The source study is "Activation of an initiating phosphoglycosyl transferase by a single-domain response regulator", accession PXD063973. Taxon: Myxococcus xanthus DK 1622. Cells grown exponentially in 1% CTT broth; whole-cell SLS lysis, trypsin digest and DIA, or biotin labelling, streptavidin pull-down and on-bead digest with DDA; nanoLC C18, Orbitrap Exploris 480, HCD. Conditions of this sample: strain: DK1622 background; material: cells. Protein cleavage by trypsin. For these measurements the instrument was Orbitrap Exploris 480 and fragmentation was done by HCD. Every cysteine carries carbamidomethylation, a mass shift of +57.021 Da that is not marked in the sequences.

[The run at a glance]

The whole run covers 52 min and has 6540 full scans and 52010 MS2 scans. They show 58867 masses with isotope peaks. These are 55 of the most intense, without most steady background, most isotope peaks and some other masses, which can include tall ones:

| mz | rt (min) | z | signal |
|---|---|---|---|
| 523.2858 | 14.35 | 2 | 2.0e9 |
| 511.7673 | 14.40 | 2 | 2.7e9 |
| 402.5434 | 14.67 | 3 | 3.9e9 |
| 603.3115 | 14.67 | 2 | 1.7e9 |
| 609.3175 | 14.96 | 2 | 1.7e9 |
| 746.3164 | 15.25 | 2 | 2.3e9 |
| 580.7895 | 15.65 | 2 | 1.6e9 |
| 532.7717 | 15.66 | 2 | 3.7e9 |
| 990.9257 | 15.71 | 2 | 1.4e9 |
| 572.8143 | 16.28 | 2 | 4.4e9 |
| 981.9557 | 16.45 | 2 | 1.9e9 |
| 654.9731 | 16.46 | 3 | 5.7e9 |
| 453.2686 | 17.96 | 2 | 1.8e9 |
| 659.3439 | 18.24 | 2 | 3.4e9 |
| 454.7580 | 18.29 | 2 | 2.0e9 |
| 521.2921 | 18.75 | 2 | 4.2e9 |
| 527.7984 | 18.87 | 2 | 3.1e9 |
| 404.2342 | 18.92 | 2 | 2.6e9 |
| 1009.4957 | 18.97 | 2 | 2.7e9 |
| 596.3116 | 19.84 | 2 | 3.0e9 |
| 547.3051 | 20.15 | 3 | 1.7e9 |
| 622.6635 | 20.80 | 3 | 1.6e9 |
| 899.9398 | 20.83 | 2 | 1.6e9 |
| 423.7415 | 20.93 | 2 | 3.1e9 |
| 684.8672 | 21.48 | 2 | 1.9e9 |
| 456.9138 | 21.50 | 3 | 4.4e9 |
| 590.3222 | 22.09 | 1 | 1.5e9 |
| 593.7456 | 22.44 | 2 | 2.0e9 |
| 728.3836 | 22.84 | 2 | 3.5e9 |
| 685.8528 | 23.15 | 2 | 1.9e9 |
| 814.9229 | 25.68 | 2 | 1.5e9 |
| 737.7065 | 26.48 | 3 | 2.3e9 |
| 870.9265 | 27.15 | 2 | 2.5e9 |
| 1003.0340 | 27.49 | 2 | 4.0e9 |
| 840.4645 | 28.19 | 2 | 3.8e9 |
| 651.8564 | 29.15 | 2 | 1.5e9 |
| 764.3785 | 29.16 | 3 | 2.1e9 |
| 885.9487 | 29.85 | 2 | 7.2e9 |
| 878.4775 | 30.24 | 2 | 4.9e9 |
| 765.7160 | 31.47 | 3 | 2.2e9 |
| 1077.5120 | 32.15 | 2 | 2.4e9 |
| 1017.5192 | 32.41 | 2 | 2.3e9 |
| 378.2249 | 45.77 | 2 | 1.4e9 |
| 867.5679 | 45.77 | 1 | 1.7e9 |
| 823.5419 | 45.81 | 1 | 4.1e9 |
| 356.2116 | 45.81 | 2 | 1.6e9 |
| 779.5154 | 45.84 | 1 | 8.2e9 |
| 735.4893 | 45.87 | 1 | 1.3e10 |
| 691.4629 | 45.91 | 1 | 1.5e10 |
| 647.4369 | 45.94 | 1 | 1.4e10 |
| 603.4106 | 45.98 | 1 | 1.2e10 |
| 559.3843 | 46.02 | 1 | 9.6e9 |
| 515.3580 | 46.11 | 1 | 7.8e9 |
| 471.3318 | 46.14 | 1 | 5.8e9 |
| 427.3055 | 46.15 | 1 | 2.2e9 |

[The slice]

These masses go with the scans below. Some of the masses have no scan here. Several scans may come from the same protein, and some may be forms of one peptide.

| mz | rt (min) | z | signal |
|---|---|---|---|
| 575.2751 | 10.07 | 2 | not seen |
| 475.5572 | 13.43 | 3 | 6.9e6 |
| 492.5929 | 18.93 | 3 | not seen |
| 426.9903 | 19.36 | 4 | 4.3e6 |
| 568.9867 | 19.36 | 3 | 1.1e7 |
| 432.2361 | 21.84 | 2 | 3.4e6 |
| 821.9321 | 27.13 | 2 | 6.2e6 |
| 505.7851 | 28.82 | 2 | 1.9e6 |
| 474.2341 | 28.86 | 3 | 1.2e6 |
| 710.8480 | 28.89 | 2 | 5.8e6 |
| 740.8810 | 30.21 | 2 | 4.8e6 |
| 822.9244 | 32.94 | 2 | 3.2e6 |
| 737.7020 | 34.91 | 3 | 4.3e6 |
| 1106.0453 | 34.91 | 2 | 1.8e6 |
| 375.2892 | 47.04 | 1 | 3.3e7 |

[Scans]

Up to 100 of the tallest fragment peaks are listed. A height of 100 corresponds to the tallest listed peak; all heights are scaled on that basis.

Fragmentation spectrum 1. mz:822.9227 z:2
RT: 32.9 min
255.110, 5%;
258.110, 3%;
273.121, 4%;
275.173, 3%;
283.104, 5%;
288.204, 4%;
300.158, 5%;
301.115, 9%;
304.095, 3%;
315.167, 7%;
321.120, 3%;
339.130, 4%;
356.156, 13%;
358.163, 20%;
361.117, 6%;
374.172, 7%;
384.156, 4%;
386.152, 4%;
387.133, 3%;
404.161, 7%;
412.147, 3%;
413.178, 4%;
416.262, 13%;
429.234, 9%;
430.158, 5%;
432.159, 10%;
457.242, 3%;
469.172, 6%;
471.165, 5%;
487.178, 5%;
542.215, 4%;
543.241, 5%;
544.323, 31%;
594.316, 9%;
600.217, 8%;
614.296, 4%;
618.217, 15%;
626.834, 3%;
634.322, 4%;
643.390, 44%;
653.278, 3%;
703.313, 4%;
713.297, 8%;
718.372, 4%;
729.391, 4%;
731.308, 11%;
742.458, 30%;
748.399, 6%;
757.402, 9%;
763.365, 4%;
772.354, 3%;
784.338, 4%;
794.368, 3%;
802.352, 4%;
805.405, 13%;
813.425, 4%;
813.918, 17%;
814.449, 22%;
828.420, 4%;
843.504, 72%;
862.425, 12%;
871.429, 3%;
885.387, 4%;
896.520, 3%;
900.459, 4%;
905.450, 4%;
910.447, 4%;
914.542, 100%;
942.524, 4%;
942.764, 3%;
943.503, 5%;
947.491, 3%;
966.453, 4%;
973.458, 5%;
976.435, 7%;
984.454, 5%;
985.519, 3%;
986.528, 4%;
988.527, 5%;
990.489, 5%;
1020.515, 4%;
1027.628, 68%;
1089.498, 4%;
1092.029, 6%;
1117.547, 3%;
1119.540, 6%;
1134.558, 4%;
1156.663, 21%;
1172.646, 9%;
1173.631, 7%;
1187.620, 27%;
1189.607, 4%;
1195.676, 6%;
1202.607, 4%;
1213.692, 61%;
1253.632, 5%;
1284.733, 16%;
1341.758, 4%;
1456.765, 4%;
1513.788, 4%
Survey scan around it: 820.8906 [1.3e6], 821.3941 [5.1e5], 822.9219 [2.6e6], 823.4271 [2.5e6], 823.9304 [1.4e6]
Top hit: MGN(deam)GAGELATVVQQLR, probability 98%
Annotation:
internal-AGE 258.110
y2 288.204
internal-GEL 300.158
internal-GN(deam)GA 301.115
b3 304.095
b4 361.117
a5 404.161
y3 416.262
b5 432.159
b6-H2O 471.165
y4 544.323
b7-H2O 600.217
b7 618.217
y5 643.390
a8 703.313
b8-H2O 713.297
b8 731.308
y6 742.458
y15-H2O²⁺ 748.399
y15²⁺ 757.402
b9-H2O 784.338
b9 802.352
prec-H2O²⁺ 813.918
y7 843.504
b10-H2O 885.387
y8-H2O 896.520
y8 914.542
b11-H2O 984.454
y9 1027.628
y10 1156.663
y11-H2O 1195.676
y11 1213.692
y12 1284.733
y13 1341.758
y14 1456.765
y15 1513.788

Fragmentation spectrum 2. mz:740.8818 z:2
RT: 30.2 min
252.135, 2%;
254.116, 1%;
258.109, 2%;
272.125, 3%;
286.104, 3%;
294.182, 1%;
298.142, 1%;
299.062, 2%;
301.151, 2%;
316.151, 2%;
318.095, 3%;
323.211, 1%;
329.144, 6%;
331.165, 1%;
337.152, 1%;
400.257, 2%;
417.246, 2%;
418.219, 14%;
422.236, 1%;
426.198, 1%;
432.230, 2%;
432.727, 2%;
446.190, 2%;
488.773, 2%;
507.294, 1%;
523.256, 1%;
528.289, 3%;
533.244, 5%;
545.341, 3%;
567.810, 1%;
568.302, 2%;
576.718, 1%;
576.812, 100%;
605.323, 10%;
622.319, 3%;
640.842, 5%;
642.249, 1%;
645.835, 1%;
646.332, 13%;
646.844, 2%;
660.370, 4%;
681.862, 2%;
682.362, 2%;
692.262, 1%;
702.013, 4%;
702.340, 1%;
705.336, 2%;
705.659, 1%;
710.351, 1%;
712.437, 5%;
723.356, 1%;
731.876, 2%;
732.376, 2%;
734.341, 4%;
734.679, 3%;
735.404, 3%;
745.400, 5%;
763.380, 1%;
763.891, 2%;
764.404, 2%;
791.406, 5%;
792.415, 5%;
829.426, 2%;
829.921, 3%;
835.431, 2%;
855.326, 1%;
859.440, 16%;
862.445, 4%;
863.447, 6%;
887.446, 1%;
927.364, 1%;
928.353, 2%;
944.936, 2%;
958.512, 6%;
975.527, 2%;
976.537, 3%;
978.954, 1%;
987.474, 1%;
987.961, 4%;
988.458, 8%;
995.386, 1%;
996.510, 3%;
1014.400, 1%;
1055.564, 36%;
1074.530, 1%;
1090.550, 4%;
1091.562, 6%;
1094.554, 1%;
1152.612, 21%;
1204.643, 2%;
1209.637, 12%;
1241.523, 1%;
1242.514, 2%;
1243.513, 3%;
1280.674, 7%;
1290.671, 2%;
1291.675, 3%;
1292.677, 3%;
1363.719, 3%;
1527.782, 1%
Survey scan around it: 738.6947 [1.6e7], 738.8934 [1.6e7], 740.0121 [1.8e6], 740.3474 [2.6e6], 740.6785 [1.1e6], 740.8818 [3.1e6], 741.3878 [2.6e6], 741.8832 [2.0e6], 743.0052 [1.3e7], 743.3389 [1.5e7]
Top hit: AEAGPPVNVLDGWR, probability 99%
Annotation:
internal-GPP 252.135
b3-H2O 254.116
internal-EAG 258.109
b3 272.125
internal-PPV 294.182
a4 301.151
b4 329.144
y3 418.219
b5 426.198
internal-PPVNV 507.294
b6 523.256
y9²⁺ 528.289
y4 533.244
y10-H2O²⁺ 567.810
y10-NH3²⁺ 568.302
y10²⁺ 576.812
y11²⁺ 605.323
b7 622.319
y12²⁺ 640.842
y5 646.332
prec-H2O²⁺ 731.876
prec-NH3²⁺ 732.376
y6 745.400
b9 835.431
y7 859.440
y8 958.512
y9 1055.564
y10 1152.612
y11 1209.637
y12 1280.674

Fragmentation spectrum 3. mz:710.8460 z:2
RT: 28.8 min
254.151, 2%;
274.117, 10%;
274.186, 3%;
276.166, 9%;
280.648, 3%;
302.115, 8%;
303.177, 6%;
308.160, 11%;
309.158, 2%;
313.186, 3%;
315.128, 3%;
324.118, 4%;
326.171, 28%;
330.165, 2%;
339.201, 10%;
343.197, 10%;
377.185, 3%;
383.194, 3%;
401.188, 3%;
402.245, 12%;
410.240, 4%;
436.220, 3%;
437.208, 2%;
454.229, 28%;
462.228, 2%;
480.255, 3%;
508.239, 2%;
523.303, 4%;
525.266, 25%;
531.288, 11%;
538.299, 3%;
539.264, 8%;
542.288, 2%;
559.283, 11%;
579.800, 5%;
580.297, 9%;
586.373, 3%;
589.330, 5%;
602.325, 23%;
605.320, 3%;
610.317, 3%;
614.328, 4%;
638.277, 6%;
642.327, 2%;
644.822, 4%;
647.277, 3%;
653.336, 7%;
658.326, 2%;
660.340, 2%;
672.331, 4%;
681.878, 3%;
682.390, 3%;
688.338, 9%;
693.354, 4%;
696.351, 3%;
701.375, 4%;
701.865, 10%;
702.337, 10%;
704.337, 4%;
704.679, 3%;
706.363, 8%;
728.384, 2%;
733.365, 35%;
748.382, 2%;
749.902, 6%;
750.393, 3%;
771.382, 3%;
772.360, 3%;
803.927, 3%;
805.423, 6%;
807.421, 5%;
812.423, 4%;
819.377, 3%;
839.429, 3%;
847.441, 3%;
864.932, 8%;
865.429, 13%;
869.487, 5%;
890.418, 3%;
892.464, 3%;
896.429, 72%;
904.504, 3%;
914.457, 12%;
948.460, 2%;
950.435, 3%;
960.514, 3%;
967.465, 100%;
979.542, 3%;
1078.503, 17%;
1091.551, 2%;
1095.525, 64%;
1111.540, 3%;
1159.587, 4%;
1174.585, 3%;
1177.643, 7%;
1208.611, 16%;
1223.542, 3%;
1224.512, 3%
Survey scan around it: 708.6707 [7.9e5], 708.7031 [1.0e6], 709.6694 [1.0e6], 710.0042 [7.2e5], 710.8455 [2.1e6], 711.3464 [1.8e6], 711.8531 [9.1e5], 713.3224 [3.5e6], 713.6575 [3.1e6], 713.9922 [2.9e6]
Top hit: DPLQAYMAEVQR, probability 99%
Annotation:
y2 303.177
b3-H2O 308.160
internal-LQA 313.186
b3 326.171
internal-PLQ 339.201
y3 402.245
internal-PLQA 410.240
b4-H2O 436.220
b4-NH3 437.208
b4 454.229
b5-NH3 508.239
b5 525.266
y4 531.288
y9-H2O²⁺ 539.264
y5 602.325
y11-NH3²⁺ 644.822
y11²⁺ 653.336
prec-NH3²⁺ 702.337
y6 733.365
b7 819.377
y7 896.429
y8-NH3 950.435
y8 967.465
y9-NH3 1078.503
y9 1095.525
y10 1208.611

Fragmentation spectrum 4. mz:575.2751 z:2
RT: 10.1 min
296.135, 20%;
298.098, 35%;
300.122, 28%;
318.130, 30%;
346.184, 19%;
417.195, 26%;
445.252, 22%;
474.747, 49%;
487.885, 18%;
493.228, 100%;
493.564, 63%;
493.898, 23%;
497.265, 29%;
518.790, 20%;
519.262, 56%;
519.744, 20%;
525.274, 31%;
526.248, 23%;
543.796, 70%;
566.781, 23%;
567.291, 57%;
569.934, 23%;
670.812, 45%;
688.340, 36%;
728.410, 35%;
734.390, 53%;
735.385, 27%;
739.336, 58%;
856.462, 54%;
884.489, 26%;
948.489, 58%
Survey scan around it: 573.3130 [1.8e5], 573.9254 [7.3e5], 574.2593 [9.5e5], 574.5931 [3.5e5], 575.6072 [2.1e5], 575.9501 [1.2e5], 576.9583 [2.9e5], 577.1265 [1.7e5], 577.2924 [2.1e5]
Top hit: unknown

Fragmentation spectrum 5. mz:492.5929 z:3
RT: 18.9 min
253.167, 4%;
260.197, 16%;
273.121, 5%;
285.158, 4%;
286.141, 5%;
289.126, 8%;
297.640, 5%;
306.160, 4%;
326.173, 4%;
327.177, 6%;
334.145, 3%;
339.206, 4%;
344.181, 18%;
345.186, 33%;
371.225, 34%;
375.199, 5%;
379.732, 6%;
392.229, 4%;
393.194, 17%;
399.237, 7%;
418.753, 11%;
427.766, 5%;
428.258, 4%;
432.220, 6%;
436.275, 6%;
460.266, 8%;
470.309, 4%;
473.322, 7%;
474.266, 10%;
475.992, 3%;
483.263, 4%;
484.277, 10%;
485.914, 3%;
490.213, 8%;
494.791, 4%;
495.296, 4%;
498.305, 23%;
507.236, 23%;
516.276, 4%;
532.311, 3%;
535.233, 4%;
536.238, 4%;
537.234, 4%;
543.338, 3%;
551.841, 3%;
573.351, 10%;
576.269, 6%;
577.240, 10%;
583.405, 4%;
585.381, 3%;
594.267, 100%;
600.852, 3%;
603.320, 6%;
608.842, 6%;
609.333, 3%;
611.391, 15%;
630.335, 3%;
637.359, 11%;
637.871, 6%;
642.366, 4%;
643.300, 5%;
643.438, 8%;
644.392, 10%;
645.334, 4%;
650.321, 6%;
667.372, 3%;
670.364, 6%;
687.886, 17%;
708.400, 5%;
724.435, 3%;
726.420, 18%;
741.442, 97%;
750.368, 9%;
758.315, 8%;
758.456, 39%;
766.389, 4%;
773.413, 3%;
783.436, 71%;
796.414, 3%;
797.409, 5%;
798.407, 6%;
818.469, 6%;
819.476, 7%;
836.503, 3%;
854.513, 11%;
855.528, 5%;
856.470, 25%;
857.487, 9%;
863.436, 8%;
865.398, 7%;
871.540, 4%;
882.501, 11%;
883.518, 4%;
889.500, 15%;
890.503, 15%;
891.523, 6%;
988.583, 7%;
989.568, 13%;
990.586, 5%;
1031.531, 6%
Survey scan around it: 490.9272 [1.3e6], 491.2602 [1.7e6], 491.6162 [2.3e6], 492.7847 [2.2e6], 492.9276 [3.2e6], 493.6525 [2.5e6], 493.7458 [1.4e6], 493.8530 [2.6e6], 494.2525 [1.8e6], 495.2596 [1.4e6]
Top hit: IREVLDGVSNSMR, probability 99%
Annotation:
b2-NH3 253.167
internal-LDG 286.141
y5-NH3²⁺ 289.126
y5²⁺ 297.640
y2 306.160
b7²⁺ 392.229
y3 393.194
b3 399.237
a4 470.309
y4-NH3 490.213
b4 498.305
y4 507.236
y5-H2O 576.269
y5-NH3 577.240
y5 594.267
b5 611.391
b6-H2O 708.400
b6 726.420
y7 750.368
b7 783.436
a8 854.513
y8 865.398
b8 882.501

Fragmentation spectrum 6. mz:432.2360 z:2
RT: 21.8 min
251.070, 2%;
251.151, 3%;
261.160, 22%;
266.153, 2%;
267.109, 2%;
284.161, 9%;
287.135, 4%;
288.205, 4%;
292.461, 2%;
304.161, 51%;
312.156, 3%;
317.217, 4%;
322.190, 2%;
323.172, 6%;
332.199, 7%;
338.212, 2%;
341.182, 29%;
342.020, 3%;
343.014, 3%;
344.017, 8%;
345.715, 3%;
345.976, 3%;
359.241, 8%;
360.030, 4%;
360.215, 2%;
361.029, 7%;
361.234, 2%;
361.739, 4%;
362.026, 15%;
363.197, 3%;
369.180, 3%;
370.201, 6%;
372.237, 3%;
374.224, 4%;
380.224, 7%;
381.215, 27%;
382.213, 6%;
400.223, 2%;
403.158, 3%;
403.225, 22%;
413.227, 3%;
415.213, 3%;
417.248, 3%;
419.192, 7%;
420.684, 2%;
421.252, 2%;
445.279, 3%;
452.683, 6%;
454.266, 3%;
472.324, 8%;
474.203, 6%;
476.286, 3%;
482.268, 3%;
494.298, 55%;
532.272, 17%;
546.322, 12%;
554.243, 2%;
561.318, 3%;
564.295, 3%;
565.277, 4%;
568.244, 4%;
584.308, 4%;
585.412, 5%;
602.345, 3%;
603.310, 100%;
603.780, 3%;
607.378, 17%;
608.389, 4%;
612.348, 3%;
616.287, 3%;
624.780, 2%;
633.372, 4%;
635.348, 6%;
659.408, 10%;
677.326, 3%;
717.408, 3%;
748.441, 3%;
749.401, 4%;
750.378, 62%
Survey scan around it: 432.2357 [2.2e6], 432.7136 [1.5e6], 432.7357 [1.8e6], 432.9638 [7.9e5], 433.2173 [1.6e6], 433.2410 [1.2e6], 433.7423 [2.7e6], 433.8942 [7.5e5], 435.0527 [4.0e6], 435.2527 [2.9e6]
Top hit: IFALDER, probability 98%
Annotation:
b2 261.160
y2-NH3 287.135
y2 304.161
b3 332.199
y3 419.192
b4 445.279
y4 532.272
y5 603.310
y6 750.378

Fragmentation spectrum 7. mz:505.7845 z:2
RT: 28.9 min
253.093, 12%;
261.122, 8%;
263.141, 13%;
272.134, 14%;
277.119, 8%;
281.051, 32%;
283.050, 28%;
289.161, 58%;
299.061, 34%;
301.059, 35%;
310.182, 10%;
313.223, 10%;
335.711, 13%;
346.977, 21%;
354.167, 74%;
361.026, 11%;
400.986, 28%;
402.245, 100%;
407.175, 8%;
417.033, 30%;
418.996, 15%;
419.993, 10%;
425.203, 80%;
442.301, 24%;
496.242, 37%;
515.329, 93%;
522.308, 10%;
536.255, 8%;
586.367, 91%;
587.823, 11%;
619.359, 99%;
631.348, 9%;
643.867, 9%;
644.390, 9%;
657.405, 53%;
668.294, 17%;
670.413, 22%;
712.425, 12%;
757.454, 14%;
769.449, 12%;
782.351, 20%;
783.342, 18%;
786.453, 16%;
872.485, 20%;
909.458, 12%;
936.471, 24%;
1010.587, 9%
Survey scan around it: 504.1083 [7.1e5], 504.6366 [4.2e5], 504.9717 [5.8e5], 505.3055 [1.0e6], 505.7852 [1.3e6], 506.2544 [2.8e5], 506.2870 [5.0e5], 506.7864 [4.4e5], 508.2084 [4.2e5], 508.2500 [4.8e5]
Top hit: (pyro)-QIEAALINR, probability 99%
Annotation:
y2-NH3 272.134
y2 289.161
b3 354.167
y3 402.245
b4 425.203
b5 496.242
y4 515.329
y5 586.367
y6 657.405
y7 786.453

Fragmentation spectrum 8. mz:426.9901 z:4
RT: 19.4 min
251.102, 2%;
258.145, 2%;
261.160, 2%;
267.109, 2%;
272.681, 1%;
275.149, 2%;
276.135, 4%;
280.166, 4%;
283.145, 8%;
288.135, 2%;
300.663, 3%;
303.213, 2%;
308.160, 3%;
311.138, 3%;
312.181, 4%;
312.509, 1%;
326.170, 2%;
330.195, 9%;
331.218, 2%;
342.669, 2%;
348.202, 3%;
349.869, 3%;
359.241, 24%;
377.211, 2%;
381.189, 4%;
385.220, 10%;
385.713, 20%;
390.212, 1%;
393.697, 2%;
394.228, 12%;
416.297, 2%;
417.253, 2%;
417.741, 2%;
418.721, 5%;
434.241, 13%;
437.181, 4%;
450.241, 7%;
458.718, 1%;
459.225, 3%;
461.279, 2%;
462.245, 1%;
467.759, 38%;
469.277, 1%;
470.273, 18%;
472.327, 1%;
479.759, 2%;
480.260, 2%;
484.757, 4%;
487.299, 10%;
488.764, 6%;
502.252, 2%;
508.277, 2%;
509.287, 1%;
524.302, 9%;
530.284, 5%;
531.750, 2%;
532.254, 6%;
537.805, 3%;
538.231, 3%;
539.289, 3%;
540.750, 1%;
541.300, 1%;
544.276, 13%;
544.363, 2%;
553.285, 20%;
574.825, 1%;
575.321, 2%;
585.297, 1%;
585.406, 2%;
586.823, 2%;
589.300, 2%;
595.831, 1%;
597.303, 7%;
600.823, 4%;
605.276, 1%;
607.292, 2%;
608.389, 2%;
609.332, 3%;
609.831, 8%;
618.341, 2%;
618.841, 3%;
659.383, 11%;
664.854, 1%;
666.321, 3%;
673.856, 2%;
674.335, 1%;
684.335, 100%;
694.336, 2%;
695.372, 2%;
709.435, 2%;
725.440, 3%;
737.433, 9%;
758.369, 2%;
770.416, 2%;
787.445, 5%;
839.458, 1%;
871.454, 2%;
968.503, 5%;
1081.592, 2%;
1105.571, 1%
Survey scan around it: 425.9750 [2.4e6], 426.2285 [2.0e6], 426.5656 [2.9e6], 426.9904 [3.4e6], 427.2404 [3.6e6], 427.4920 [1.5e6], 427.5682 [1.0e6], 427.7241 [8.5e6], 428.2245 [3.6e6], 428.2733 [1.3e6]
Top hit: HPLLTREEELQLAR, probability 90%
Annotation:
b3-H2O 330.195
b3 348.202
y3 359.241
y4-NH3 470.273
b8-H2O²⁺ 479.759
b8-H2O²⁺ M+1 480.260
y4 487.299
b8²⁺ 488.764
b9-H2O²⁺ 544.276
b9²⁺ 553.285
b10-H2O²⁺ 600.823
b10²⁺ 609.831
b11-H2O²⁺ 664.854
b11²⁺ 673.856
b9 1105.571

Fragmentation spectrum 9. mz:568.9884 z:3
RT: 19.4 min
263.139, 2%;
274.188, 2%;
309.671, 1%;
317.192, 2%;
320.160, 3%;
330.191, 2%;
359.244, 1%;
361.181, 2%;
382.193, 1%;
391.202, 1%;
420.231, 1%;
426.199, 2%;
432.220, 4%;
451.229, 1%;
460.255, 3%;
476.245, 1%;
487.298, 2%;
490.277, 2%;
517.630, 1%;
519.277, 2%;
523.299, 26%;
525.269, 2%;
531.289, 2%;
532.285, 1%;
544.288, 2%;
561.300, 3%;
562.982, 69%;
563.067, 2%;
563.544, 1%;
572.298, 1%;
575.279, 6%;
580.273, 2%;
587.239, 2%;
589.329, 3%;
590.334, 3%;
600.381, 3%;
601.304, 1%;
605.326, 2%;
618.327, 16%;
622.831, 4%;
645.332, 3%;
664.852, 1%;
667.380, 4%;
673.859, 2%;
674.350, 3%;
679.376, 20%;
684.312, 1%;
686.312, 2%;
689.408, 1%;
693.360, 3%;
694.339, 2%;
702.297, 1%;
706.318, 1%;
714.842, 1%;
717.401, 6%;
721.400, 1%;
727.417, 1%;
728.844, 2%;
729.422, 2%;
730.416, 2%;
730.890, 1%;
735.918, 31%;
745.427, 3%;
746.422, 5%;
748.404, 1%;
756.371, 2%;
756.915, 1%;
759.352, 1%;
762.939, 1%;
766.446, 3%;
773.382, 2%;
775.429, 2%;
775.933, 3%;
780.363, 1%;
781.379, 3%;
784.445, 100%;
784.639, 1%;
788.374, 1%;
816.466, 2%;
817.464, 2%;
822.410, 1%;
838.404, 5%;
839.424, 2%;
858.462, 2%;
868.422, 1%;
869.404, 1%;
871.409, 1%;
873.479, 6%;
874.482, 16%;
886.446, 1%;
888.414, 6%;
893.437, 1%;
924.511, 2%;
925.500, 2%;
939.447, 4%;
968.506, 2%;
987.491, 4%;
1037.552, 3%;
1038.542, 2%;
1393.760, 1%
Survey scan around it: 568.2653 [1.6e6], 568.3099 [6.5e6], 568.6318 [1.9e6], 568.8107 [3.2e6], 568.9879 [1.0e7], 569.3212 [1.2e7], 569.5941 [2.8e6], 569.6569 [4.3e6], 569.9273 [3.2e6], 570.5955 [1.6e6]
The same neutral mass as scan 8, in a different charge state and at about the same time. Recurring here: that scan's b11²⁺, y3 and y4.
Top hit: HPLLTREEELQLAR, probability 90%
Annotation:
b3-H2O 330.191
y3 359.244
y4 487.298
y13³⁺ 523.299
b9-H2O²⁺ 544.288
prec-H2O³⁺ 562.982
y5 600.381
b10-NH3²⁺ 601.304
y10²⁺ 622.831
b11-H2O²⁺ 664.852
b11²⁺ 673.859
y11²⁺ 679.376
b12-H2O²⁺ 721.400
y12-NH3²⁺ 727.417
y6 729.422
y12²⁺ 735.918
b13-H2O²⁺ 756.915
y13-H2O²⁺ 775.429
y13-NH3²⁺ 775.933
y13²⁺ 784.445
y7 858.462
Probable co-eluting peptide: KIPGDGVVTGYGTVEGR [z=3] - y3 361.181, y5 561.300, b7 667.380, b8 766.446, y7 781.379, y8 838.404, b10 924.511, y9 939.447

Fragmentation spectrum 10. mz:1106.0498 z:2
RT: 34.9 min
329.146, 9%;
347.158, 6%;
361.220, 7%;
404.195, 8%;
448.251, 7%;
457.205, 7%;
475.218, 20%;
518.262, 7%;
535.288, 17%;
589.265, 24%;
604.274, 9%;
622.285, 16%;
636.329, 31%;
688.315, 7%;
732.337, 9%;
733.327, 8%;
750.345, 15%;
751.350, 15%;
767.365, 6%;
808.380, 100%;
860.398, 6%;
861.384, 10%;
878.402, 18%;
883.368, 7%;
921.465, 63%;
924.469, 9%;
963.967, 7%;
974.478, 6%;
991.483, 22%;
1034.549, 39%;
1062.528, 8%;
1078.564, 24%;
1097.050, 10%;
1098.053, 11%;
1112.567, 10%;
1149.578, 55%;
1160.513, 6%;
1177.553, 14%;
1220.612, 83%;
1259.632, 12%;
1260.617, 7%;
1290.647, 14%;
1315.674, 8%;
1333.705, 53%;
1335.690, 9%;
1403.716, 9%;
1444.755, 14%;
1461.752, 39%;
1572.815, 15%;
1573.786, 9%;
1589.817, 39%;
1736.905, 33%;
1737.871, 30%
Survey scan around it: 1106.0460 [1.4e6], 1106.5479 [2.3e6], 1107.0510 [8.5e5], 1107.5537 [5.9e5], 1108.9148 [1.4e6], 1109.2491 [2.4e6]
Top hit: TSSAQFQQLADIIGDTSSSVR, probability 99%
Annotation:
b4-H2O 329.146
b4 347.158
y3 361.220
internal-QFQ 404.195
y4 448.251
b5-H2O 457.205
b5 475.218
y5-NH3 518.262
y5 535.288
b6-H2O 604.274
b6 622.285
y6 636.329
b7-H2O 732.337
b7-NH3 733.327
b7 750.345
y7 751.350
y8 808.380
b8-H2O 860.398
b8-NH3 861.384
b8 878.402
y9 921.465
y17-NH3²⁺ 924.469
b9 991.483
y10 1034.549
b10 1062.528
prec-H2O²⁺ 1097.050
y11 1149.578
b11-NH3 1160.513
b11 1177.553
y12 1220.612
b12 1290.647
y13-H2O 1315.674
y13 1333.705
b13 1403.716
y14 1461.752
y15 1589.817
y16 1736.905

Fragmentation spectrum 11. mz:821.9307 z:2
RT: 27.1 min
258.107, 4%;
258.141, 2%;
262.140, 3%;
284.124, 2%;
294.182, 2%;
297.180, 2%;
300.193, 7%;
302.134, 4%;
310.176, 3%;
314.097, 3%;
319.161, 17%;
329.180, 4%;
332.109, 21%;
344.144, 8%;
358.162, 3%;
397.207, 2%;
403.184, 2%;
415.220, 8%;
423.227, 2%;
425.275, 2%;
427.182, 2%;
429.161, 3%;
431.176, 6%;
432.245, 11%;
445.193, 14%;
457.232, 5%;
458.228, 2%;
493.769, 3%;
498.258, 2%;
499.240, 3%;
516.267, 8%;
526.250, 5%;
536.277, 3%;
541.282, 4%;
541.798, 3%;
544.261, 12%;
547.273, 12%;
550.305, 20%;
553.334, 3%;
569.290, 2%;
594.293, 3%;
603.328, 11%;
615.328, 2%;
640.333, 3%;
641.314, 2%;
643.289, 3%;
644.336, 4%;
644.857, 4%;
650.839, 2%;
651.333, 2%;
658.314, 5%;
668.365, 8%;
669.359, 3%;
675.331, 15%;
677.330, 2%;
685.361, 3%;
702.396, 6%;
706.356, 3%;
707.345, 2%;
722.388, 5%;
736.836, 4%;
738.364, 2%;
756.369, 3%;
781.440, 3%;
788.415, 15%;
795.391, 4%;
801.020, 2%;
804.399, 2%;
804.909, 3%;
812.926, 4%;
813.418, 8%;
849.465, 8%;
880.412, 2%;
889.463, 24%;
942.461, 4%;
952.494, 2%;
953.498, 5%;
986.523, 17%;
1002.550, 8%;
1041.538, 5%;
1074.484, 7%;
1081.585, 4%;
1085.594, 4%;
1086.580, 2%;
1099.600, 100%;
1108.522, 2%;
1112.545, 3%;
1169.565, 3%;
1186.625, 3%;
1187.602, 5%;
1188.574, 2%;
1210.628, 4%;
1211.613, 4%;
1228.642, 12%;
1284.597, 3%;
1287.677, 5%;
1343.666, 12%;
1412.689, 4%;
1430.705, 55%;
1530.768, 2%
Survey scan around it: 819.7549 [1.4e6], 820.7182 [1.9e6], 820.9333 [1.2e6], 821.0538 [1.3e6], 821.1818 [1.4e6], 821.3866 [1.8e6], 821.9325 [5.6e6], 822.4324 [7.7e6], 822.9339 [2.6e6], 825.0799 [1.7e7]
Top hit: LVSDEPLTLQDIGDK, probability 99%
Annotation:
y2 262.140
b3 300.193
y3-NH3 302.134
internal-SDE-H2O 314.097
y3 319.161
internal-SDE 332.109
b4-H2O 397.207
b4 415.220
internal-PLTL 425.275
internal-SDEP 429.161
internal-VSDE 431.176
y4 432.245
internal-TLQD 458.228
a5 516.267
b5-H2O 526.250
b5 544.261
y5 547.273
y10²⁺ 550.305
internal-PLTLQ 553.334
b6 641.314
internal-PLTLQD 668.365
y6 675.331
y13-NH3²⁺ 707.345
y7 788.415
prec-H2O²⁺ 812.926
prec-NH3²⁺ 813.418
y8 889.463
y9 1002.550
y10-H2O 1081.585
y10 1099.600
y11-H2O 1210.628
b11 1211.613
y11 1228.642
y12 1343.666
y13-H2O 1412.689
y13 1430.705

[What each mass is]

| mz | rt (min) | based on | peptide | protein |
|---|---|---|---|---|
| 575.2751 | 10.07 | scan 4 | no label | - |
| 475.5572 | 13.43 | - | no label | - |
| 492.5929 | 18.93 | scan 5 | IREVLDGVSNSMR | Methyl-accepting chemotaxis protein (MCP) signaling domain (Q1D6S3) |
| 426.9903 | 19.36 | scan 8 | HPLLTREEELQLAR | RNA polymerase sigma factor (A0AAE6KUS7) |
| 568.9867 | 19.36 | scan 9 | HPLLTREEELQLAR | RNA polymerase sigma factor (A0AAE6KUS7) |
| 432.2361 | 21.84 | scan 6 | IFALDER | Methyl-accepting chemotaxis protein (MCP) signaling domain (Q1D6S3) |
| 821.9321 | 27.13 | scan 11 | LVSDEPLTLQDIGDK | RNA polymerase sigma factor (A0AAE6KUS7) |
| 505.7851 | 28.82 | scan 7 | (pyro)-QIEAALINR | RNA polymerase sigma factor (A0AAE6KUS7) |
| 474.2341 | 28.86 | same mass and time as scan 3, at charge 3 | DPLQAYMAEVQR | RNA polymerase sigma factor (A0AAE6KUS7) |
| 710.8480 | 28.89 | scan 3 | DPLQAYMAEVQR | RNA polymerase sigma factor (A0AAE6KUS7) |
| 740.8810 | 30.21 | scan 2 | AEAGPPVNVLDGWR | Methyl-accepting chemotaxis protein (MCP) signaling domain (Q1D6S3) |
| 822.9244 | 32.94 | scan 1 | MGN(deam)GAGELATVVQQLR | Methyl-accepting chemotaxis protein (MCP) signaling domain (Q1D6S3) |
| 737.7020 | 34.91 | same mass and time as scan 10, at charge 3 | TSSAQFQQLADIIGDTSSSVR | Methyl-accepting chemotaxis protein (MCP) signaling domain (Q1D6S3) |
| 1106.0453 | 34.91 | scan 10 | TSSAQFQQLADIIGDTSSSVR | Methyl-accepting chemotaxis protein (MCP) signaling domain (Q1D6S3) |
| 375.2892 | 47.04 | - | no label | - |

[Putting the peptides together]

- Scans 1, 2, 5, 6 and 10: 5 peptides of Methyl-accepting chemotaxis protein (MCP) signaling domain (MXAN_3453, Q1D6S3). These scans cover residues 61-74, 448-463, 543-549, 609-621 and 643-663 of its 737 residues.
- Scans 3, 7, 8, 9 and 11: 4 peptides of RNA polymerase sigma factor (BHS09_29345, A0AAE6KUS7). These scans cover residues 85-110, 316-330 and 340-348 of its 368 residues.